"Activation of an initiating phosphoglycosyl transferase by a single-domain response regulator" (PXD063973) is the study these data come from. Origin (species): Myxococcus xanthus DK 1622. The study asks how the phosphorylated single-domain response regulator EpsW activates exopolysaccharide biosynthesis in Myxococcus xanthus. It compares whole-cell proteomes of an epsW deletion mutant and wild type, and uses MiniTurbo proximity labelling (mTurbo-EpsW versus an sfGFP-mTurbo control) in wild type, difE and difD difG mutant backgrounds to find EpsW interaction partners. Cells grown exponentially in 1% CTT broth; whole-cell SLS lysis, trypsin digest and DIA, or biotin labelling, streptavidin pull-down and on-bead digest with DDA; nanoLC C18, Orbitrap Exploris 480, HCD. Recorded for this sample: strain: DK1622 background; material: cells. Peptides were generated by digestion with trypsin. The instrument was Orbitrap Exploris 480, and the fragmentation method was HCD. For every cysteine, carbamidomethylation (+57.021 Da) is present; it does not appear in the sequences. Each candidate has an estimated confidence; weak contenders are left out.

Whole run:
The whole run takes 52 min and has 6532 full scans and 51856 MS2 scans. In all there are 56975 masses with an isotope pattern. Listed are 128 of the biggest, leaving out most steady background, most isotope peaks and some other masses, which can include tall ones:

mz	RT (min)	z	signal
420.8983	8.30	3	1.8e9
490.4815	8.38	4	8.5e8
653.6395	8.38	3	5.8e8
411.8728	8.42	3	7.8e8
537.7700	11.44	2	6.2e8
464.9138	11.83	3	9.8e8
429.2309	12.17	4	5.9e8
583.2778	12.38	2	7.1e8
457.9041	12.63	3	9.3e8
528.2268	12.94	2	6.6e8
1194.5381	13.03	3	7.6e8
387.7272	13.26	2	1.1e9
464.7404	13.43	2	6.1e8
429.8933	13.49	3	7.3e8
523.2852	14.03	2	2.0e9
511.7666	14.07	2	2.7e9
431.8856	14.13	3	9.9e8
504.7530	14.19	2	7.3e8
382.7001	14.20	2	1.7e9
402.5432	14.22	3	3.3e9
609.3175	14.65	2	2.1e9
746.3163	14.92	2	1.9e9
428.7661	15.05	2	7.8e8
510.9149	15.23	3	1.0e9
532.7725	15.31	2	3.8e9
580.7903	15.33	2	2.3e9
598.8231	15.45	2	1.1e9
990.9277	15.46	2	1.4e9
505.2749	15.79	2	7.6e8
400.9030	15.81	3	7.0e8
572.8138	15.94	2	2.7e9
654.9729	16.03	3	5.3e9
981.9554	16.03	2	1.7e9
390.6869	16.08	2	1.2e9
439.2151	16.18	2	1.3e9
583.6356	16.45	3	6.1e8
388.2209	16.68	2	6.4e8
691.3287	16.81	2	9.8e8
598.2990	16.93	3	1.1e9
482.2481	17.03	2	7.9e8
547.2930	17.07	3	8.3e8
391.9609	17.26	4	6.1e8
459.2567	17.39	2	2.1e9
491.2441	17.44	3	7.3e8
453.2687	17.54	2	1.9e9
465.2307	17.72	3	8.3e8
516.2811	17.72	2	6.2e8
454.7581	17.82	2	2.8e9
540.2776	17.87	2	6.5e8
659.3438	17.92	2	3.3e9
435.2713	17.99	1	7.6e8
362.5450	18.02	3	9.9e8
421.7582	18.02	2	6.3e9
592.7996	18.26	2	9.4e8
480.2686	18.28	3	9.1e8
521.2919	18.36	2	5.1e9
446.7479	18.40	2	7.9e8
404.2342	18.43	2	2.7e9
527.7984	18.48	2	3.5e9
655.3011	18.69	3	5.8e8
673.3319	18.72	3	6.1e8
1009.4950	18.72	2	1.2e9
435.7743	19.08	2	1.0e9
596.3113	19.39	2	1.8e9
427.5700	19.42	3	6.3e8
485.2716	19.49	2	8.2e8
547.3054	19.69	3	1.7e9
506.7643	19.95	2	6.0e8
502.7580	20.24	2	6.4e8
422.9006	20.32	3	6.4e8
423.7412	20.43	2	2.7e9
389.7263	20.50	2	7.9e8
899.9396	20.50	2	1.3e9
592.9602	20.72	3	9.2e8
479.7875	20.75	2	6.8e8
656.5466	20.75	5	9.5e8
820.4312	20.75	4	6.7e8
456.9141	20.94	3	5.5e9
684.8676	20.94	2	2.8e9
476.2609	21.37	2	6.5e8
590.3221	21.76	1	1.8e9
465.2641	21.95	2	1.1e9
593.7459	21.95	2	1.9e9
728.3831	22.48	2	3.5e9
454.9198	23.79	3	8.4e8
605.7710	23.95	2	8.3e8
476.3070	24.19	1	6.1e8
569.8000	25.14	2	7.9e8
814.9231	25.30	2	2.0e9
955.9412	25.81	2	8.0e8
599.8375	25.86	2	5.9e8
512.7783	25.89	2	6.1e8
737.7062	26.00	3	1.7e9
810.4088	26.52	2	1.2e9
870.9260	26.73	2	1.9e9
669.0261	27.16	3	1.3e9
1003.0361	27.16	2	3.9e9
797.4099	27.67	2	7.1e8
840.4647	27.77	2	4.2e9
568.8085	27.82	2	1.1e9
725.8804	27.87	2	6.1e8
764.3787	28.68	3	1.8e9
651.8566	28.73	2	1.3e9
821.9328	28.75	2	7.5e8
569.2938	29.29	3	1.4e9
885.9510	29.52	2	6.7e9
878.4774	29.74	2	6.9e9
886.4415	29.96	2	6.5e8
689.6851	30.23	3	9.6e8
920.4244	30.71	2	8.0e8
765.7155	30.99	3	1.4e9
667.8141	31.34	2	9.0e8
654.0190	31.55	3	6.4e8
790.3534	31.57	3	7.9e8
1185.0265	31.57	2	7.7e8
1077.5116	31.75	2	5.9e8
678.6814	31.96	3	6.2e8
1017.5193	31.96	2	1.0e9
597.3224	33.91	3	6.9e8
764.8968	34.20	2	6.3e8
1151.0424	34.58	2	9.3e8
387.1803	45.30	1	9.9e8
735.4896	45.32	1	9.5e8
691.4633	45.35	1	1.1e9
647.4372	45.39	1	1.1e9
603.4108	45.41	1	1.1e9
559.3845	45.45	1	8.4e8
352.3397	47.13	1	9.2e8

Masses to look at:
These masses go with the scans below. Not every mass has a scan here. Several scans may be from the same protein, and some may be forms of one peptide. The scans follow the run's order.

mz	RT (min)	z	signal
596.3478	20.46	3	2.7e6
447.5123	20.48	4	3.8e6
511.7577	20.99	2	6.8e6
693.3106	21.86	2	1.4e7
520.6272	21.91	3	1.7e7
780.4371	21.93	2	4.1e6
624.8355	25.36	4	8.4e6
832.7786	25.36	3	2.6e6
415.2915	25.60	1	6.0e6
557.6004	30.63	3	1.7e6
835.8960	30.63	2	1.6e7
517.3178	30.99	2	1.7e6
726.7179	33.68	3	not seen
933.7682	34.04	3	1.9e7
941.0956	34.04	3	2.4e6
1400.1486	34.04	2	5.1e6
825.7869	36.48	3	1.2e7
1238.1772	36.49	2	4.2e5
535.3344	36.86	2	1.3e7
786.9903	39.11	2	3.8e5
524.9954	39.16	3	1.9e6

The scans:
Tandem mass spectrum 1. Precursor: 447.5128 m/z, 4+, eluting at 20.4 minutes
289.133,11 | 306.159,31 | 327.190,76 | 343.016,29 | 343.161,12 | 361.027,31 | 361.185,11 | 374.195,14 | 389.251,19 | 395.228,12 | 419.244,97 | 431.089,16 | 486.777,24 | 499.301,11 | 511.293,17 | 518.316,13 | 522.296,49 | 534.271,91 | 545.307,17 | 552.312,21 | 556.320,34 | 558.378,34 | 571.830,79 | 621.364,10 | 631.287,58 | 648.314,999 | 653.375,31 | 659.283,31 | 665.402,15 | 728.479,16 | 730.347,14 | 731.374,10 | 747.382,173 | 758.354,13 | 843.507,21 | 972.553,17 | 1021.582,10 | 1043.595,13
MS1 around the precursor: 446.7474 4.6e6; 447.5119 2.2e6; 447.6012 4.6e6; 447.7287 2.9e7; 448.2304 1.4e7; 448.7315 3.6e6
Assignment: VKGLAHITGSGIPGNLPR 60%
Protein: Phosphoribosylformylglycinamidine cyclo-ligase (purM, Q1D8V5), if the peptide is right
Annotated peaks:
y6++: 327.190
y4: 499.301
b11++: 511.293
y5: 556.320
y6: 653.375
b11: 1021.582
Further peaks fit a co-eluting peptide: FVNDLMR/2 at m/z 447.73, with y2 306.159, b3 361.185, y3 419.244, y4 534.271, y5 648.314, y6 747.382

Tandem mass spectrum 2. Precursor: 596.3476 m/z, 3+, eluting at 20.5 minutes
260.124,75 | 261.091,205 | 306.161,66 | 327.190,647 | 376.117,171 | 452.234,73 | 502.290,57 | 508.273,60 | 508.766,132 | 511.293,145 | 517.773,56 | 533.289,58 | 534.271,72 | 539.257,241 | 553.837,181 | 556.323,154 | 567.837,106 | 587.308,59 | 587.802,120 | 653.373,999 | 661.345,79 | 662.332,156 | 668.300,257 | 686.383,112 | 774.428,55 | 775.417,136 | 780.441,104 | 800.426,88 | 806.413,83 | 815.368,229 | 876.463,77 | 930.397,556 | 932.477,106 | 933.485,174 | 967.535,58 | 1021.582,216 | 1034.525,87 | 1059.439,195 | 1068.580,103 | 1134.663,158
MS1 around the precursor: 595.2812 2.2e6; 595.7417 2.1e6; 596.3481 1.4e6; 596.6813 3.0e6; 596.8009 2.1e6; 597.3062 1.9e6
Assignment: VKGLAHITGSGIPGNLPR 90%
Protein: Phosphoribosylformylglycinamidine cyclo-ligase (purM, Q1D8V5)
Annotated peaks:
y6++: 327.190
b11-H2O++: 502.290
b11++: 511.293
y5: 556.323
b12++: 567.837
y6: 653.373
y14-H2O++: 686.383
y16++: 780.441
y10: 967.535
b11: 1021.582
y11: 1068.580
b12: 1134.663

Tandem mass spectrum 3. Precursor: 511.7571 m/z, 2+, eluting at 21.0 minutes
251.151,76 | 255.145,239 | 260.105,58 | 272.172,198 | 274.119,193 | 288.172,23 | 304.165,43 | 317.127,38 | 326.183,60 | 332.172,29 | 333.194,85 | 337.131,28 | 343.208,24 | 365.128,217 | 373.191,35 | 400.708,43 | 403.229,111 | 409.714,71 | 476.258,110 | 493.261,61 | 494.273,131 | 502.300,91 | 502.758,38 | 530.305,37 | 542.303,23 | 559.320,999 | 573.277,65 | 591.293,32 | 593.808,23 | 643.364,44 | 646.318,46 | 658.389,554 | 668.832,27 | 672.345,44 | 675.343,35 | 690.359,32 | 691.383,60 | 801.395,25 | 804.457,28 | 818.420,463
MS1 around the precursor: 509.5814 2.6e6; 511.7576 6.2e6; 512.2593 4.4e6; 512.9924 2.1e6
Assignment: GFCVGVVER 99%
Protein: Phosphoribosylformylglycinamidine cyclo-ligase (purM, Q1D8V5)
Annotated peaks:
CV internal: 260.105
y2: 304.165
CVG internal: 317.127
a3: 337.131
b3: 365.128
y7-H2O++: 400.708
y3: 403.229
y7++: 409.714
y4: 502.300
precursor-H2O++: 502.758
y5: 559.320
y6: 658.389
y7-NH3: 801.395
y7: 818.420

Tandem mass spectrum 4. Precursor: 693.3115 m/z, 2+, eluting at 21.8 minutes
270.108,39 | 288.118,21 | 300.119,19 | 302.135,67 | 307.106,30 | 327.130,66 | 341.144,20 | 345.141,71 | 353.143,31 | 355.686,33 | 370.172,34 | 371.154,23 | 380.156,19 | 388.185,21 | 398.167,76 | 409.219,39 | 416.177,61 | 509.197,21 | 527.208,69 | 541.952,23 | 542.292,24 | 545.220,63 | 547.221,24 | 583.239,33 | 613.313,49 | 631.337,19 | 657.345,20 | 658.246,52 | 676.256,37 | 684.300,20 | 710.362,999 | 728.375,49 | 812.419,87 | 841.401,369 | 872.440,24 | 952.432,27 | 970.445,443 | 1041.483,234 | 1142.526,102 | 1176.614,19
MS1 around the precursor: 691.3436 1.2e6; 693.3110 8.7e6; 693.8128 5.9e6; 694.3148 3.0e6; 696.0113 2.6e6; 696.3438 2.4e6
Assignment: GGETAEMPGFYAR 99%
Protein: Phosphoribosylformylglycinamidine cyclo-ligase (purM, Q1D8V5)
Annotated peaks:
GET-H2O internal: 270.108
GET internal: 288.118
ETA internal: 302.135
b4-H2O: 327.130
b4: 345.141
y6++: 355.686
a5: 388.185
b5-H2O: 398.167
y3: 409.219
b5: 416.177
b6-H2O: 527.208
b6: 545.220
y5: 613.313
b7-H2O: 658.246
b7: 676.256
precursor-H2O++: 684.300
y6: 710.362
y7: 841.401
y8-H2O: 952.432
y8: 970.445
y9: 1041.483
y10: 1142.526

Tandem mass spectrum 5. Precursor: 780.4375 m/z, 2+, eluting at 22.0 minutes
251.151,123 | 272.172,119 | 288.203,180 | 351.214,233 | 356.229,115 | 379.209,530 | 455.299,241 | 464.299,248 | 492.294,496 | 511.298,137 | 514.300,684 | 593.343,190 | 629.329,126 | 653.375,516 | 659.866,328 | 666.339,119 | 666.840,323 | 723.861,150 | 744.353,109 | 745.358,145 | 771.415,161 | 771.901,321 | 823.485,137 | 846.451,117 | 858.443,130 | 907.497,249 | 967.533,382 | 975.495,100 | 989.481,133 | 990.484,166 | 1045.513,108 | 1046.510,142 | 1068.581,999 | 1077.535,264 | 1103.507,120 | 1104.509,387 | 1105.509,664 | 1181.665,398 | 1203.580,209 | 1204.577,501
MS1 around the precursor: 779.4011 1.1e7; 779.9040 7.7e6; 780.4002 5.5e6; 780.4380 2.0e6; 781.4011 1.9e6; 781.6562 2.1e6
Against scan 2, the neutral mass is about 227.16 Da lighter. Shared peaks include scan 2's y6, y10 and y11. Shifted by that mass: scan 2's b12 to 907.497 (b10 here).
Assignment: GLAHITGSGIPGNLPR 90%
Protein: Phosphoribosylformylglycinamidine cyclo-ligase (purM, Q1D8V5)
Annotated peaks:
HI internal: 251.151
y2: 272.172
a4: 351.214
b4: 379.209
a5: 464.299
b5: 492.294
b6: 593.343
y6: 653.375
y13++: 659.866
y8: 823.485
b10: 907.497
y10: 967.533
y11: 1068.581
y12: 1181.665

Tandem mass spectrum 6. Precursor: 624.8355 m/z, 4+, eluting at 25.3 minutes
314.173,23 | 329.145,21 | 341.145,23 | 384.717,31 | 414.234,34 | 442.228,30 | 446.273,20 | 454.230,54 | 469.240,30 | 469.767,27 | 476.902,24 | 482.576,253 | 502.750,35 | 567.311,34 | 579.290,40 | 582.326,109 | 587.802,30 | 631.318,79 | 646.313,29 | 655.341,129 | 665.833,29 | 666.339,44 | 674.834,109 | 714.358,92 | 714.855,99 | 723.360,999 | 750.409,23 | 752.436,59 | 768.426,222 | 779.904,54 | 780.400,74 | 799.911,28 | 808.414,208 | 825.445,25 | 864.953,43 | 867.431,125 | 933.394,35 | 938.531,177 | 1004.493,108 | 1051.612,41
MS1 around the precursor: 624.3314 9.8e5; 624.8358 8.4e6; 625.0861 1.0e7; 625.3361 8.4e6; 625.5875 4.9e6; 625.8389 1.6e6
Assignment: SVKPGDALIGLPSSGLHSNGYSLAR 99%
Protein: Phosphoribosylformylglycinamidine cyclo-ligase (purM, Q1D8V5)
Annotated peaks:
PSSG internal: 329.145
PGDA internal: 341.145
b8++: 384.717
PSSGL internal: 442.228
y4: 446.273
PGDAL internal: 454.230
b10++: 469.767
y14+++: 482.576
y9++: 502.750
PGDALI internal: 567.311
y11-NH3++: 579.290
y11++: 587.802
y12++: 631.318
b7: 655.341
y13-H2O++: 665.833
y13-H2O++ iso1: 666.339
y13++: 674.834
y14-H2O++: 714.358
y14-H2O++ iso1: 714.855
y14++: 723.360
b8-H2O: 750.409
b8: 768.426
y15++: 779.904
y7: 780.400
y16++: 808.414
y17++: 864.953
y8: 867.431
b10: 938.531
y9: 1004.493
b11: 1051.612

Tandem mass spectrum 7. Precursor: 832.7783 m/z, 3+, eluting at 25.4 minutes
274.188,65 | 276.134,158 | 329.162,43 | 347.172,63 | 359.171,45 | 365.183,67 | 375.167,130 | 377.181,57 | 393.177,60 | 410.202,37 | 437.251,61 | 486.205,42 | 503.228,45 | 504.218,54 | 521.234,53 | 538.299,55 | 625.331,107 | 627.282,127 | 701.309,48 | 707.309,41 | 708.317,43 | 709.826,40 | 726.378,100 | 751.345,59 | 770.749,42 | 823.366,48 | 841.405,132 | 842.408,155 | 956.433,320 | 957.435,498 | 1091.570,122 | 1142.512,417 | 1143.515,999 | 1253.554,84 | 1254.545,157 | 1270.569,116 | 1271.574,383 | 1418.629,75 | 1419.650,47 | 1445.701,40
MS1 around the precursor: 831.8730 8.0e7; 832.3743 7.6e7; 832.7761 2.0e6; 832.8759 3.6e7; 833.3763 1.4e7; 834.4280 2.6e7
Assignment: SVKPGDALIGLPSSGLHSNGYSLAR 60%
Protein: Phosphoribosylformylglycinamidine cyclo-ligase (purM, Q1D8V5), if the peptide is right
Annotated peaks:
y23+++: 770.749
y22++: 1091.570
y14: 1445.701
Further peaks fit a co-eluting peptide: GSTFQWDDTSTYVR/2 at m/z 831.87, with y2 274.188, b4 393.177, y3 437.251, b5 521.234, y4 538.299, y5 625.331, y6 726.378, y7 841.405, y8 956.433, y9 1142.512, y10 1270.569

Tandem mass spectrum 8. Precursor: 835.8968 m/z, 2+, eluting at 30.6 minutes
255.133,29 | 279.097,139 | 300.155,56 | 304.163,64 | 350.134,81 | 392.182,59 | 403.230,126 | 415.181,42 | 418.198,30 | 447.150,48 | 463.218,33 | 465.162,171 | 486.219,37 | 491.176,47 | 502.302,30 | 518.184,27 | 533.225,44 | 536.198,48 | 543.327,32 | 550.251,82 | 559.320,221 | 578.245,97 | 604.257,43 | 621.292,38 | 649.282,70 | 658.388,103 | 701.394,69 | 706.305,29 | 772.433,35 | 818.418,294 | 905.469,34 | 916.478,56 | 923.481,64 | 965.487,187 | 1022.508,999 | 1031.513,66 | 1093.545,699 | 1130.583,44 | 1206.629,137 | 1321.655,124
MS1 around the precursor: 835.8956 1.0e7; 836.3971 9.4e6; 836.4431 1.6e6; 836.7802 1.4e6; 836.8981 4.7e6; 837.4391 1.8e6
Against scan 3, the neutral mass is about 648.28 Da heavier. Shared peaks include that scan's y2, y3, y4, y5, y6 and y7.
Assignment: GEYDLAGFCVGVVER 99%
Protein: Phosphoribosylformylglycinamidine cyclo-ligase (purM, Q1D8V5)
Annotated peaks:
YD internal: 279.097
DLA internal: 300.155
y2: 304.163
b3: 350.134
YDL internal: 392.182
y3: 403.230
b4-H2O: 447.150
YDLA internal: 463.218
b4: 465.162
y4: 502.302
a5: 550.251
y5: 559.320
b5: 578.245
a6: 621.292
b6: 649.282
y6: 658.388
b7: 706.305
y7: 818.418
y8: 965.487
y9: 1022.508
y10: 1093.545
y11: 1206.629
y12: 1321.655
Further peaks fit a co-eluting peptide: EHVELTLTPVGSLVDGSAGTPVTAR/3 at m/z 836.11, with y5 543.327, y7 701.394, y8 772.433, y10 916.478, b8 923.481, y11 1031.513, y12 1130.583

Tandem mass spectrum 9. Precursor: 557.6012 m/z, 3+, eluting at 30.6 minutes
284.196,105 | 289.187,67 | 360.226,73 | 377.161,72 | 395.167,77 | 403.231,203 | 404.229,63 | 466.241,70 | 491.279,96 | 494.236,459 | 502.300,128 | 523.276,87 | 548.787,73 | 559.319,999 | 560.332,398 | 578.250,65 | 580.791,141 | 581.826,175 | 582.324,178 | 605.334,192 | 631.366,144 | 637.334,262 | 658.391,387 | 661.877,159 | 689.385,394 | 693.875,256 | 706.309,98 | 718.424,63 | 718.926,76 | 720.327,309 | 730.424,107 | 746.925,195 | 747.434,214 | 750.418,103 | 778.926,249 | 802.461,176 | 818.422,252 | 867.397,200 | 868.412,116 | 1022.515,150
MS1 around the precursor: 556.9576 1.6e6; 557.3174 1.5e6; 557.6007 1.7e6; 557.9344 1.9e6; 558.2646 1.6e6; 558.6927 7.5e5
Same neutral mass as scan 8, in a different charge state and at about the same time. The peaks in common include scan 8's b5, b7, y3, y4, y5, y6, y7 and y9.
Assignment: GEYDLAGFCVGVVER 99%
Protein: Phosphoribosylformylglycinamidine cyclo-ligase (purM, Q1D8V5)
Annotated peaks:
y3: 403.231
y4: 502.300
y5: 559.319
b5: 578.250
y6: 658.391
b7: 706.309
y7: 818.422
y9: 1022.515
Further peaks fit a co-eluting peptide: HEQVPEFLESLAAAK/3 at m/z 556.96, with y3 289.187, y4 360.226, b3 395.167, b4 494.236, y7 689.385, b7 867.397

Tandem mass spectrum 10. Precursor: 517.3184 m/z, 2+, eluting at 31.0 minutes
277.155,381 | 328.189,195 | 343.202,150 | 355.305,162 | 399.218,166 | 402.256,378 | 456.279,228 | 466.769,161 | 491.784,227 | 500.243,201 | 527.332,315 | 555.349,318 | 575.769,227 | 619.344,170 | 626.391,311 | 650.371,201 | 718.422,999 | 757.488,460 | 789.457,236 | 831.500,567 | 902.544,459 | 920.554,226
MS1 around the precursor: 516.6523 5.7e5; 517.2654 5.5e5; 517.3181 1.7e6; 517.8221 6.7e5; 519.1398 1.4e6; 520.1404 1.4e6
Assignment: IYVKDVLAL 99%
Protein: Phosphoribosylformylglycinamidine cyclo-ligase (purM, Q1D8V5)
Annotated peaks:
b2: 277.155
DVL internal: 328.189
VKD internal: 343.202
b5: 619.344
b6: 718.422
y7: 757.488
b7: 831.500
b8: 902.544
y8: 920.554

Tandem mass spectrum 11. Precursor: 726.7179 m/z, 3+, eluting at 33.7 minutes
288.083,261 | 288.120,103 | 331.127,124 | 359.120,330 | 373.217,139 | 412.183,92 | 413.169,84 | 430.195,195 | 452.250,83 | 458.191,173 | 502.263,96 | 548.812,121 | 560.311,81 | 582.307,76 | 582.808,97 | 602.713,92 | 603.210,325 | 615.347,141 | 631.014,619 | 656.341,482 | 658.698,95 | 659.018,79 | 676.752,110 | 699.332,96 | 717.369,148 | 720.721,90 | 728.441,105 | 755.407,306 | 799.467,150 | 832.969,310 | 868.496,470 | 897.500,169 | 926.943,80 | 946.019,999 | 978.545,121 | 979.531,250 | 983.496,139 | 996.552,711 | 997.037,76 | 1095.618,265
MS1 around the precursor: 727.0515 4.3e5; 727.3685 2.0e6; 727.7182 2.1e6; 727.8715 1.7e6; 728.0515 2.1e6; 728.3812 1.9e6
Assignment: DATPEGLDRPLVDALLEPTR 90%
Protein: Phosphoribosylformylglycinamidine cyclo-ligase (purM, Q1D8V5)
Annotated peaks:
b3: 288.120
y3: 373.217
y4: 502.263
y5: 615.347
y17+++: 631.014
precursor-H2O+++: 720.721
y6: 728.441
y7: 799.467
y15++: 832.969
y16++: 897.500
y17++: 946.019
y18++: 996.552

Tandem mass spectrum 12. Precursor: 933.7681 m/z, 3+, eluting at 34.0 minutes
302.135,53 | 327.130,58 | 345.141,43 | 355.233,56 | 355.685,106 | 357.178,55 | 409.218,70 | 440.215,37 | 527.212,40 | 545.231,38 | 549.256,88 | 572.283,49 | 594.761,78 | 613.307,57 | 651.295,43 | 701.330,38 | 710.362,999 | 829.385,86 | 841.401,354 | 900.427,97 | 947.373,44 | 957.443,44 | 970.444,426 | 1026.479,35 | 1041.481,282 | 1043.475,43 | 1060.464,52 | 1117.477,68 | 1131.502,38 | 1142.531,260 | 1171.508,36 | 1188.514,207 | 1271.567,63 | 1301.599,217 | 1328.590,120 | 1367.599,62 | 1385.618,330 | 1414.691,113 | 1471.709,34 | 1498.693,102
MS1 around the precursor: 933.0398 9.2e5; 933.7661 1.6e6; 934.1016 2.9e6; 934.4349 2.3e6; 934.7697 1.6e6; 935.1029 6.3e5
Compared with scan 4, the neutral mass is about 1413.67 Da heavier. Shared peaks include that scan's y3, y5, y6, y6++, y7, y8, y9 and y10.
Assignment: GIALGCEQAGCALLGGETAEMPGFYAR 99%
Protein: Phosphoribosylformylglycinamidine cyclo-ligase (purM, Q1D8V5)
Annotated peaks:
ETA internal: 302.135
GGET internal: 345.141
b4: 355.233
y6++: 355.685
LGGE internal: 357.178
y3: 409.218
b6: 572.283
y5: 613.307
b7: 701.330
y6: 710.362
b8: 829.385
y7: 841.401
b9: 900.427
b10: 957.443
y8: 970.444
y9: 1041.481
b11: 1117.477
y10: 1142.531
b12: 1188.514
y11: 1271.567
b13: 1301.599
y12: 1328.590
y13-H2O: 1367.599
y13: 1385.618
b14: 1414.691
b15: 1471.709
y14: 1498.693

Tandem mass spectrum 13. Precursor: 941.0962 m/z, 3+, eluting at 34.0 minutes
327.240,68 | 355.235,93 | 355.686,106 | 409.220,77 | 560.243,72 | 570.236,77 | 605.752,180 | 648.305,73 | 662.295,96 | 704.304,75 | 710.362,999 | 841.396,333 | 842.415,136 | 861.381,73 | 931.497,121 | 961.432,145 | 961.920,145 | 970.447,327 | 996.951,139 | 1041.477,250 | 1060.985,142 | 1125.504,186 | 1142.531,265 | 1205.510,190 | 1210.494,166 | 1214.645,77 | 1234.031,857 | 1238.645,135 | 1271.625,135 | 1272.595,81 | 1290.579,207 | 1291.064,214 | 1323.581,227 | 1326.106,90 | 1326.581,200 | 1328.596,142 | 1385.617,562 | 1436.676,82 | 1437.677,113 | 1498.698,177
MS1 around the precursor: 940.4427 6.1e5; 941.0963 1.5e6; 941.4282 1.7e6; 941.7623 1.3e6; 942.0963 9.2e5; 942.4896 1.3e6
Assignment: unassigned

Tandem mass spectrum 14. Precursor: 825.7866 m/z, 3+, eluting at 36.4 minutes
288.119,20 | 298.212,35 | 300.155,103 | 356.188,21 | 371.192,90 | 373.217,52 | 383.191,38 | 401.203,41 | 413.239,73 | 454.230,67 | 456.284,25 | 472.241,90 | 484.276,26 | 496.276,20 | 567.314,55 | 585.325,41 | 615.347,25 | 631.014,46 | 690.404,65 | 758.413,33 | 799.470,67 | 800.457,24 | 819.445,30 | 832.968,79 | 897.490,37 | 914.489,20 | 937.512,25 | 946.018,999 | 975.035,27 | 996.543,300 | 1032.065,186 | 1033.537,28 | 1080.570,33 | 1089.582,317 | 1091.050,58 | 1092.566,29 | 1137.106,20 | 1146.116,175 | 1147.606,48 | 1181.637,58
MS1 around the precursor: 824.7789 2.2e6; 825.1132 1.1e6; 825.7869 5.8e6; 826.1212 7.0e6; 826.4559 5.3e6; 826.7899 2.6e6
Relative to scan 11, the neutral mass is about 297.21 Da heavier. Recurring here: scan 11's y3, y5, y7, y15++, y16++, y17++ and y18++. Moved by the same mass: scan 11's b3 to 585.325 (b6 here).
Assignment: LALDATPEGLDRPLVDALLEPTR 99%
Protein: Phosphoribosylformylglycinamidine cyclo-ligase (purM, Q1D8V5)
Annotated peaks:
DAT internal: 288.119
b3: 298.212
ALD internal: 300.155
ALDA internal: 371.192
y3: 373.217
LDAT internal: 401.203
b4: 413.239
a5: 456.284
b5: 484.276
PLVDA internal: 496.276
b6-H2O: 567.314
b6: 585.325
y5: 615.347
y12++: 690.404
y7: 799.470
y15++: 832.968
y16++: 897.490
y8: 914.489
y17-NH3++: 937.512
y17++: 946.018
y18++: 996.543
y19++: 1032.065
y20-H2O++: 1080.570
y20++: 1089.582
y21-H2O++: 1137.106
y21++: 1146.116
y22++: 1181.637

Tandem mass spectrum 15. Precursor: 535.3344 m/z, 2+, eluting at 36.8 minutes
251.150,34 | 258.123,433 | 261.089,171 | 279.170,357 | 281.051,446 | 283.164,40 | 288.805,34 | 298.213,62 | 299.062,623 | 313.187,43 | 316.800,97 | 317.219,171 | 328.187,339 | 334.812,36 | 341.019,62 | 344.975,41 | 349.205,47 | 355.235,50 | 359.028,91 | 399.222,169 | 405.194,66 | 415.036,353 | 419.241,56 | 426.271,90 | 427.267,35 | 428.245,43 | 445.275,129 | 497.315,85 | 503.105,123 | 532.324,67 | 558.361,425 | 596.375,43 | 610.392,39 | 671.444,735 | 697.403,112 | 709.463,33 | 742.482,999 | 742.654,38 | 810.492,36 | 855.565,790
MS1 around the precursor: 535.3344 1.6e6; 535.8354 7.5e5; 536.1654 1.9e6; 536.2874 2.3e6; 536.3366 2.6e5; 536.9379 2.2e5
Assignment: DVLALLQAVK 99%
Protein: Phosphoribosylformylglycinamidine cyclo-ligase (purM, Q1D8V5)
Annotated peaks:
LAL internal: 298.213
LQA internal: 313.187
y3: 317.219
b3: 328.187
LLQ internal: 355.235
b4: 399.222
ALLQ internal: 426.271
y4-H2O: 427.267
y4: 445.275
y5: 558.361
y6: 671.444
y7: 742.482
y8: 855.565

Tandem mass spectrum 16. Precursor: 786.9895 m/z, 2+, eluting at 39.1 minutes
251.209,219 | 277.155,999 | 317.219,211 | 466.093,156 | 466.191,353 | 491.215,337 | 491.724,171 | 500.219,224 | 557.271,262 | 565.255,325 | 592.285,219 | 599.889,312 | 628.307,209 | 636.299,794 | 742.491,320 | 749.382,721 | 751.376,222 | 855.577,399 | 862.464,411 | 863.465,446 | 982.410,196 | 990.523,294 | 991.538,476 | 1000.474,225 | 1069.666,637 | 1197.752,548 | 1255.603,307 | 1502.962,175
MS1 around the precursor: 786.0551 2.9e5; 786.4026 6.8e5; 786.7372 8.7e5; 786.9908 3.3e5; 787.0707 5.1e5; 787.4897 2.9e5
Against scan 15, the neutral mass is about 503.31 Da heavier. Recurring here: that scan's y3, y7 and y8.
Assignment: IYVKDVLALLQAVK 90%
Protein: Phosphoribosylformylglycinamidine cyclo-ligase (purM, Q1D8V5)
Annotated peaks:
b2: 277.155
y3: 317.219
y7: 742.491
y8: 855.577
y10: 1069.666
y11: 1197.752

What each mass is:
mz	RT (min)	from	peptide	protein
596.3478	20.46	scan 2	VKGLAHITGSGIPGNLPR	purM
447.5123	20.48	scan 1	VKGLAHITGSGIPGNLPR (uncertain)	purM, if the peptide is right
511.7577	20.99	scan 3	GFCVGVVER	purM
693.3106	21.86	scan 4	GGETAEMPGFYAR	purM
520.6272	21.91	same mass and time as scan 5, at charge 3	GLAHITGSGIPGNLPR	purM
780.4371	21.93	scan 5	GLAHITGSGIPGNLPR	purM
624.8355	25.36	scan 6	SVKPGDALIGLPSSGLHSNGYSLAR	purM
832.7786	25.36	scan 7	SVKPGDALIGLPSSGLHSNGYSLAR (uncertain)	purM, if the peptide is right
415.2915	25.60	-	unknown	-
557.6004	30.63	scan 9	GEYDLAGFCVGVVER	purM
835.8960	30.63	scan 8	GEYDLAGFCVGVVER	purM
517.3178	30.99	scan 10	IYVKDVLAL	purM
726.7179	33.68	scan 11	DATPEGLDRPLVDALLEPTR	purM
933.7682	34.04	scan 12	GIALGCEQAGCALLGGETAEMPGFYAR	purM
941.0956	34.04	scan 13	unknown	-
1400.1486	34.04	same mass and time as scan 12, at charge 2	GIALGCEQAGCALLGGETAEMPGFYAR	purM
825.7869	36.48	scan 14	LALDATPEGLDRPLVDALLEPTR	purM
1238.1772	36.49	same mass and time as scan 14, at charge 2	LALDATPEGLDRPLVDALLEPTR	purM
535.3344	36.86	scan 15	DVLALLQAVK	purM
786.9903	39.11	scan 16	IYVKDVLALLQAVK	purM
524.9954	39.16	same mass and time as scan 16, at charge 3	IYVKDVLALLQAVK	purM

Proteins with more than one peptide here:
- Scans 2, 3, 4, 5, 6, 8, 9, 10, 11, 12, 14, 15 and 16: 12 peptides of Phosphoribosylformylglycinamidine cyclo-ligase (purM, Q1D8V5). These scans cover residues 122-163, 171-195 and 204-258 of its 345 residues. Scans 1 and 7 may belong here too.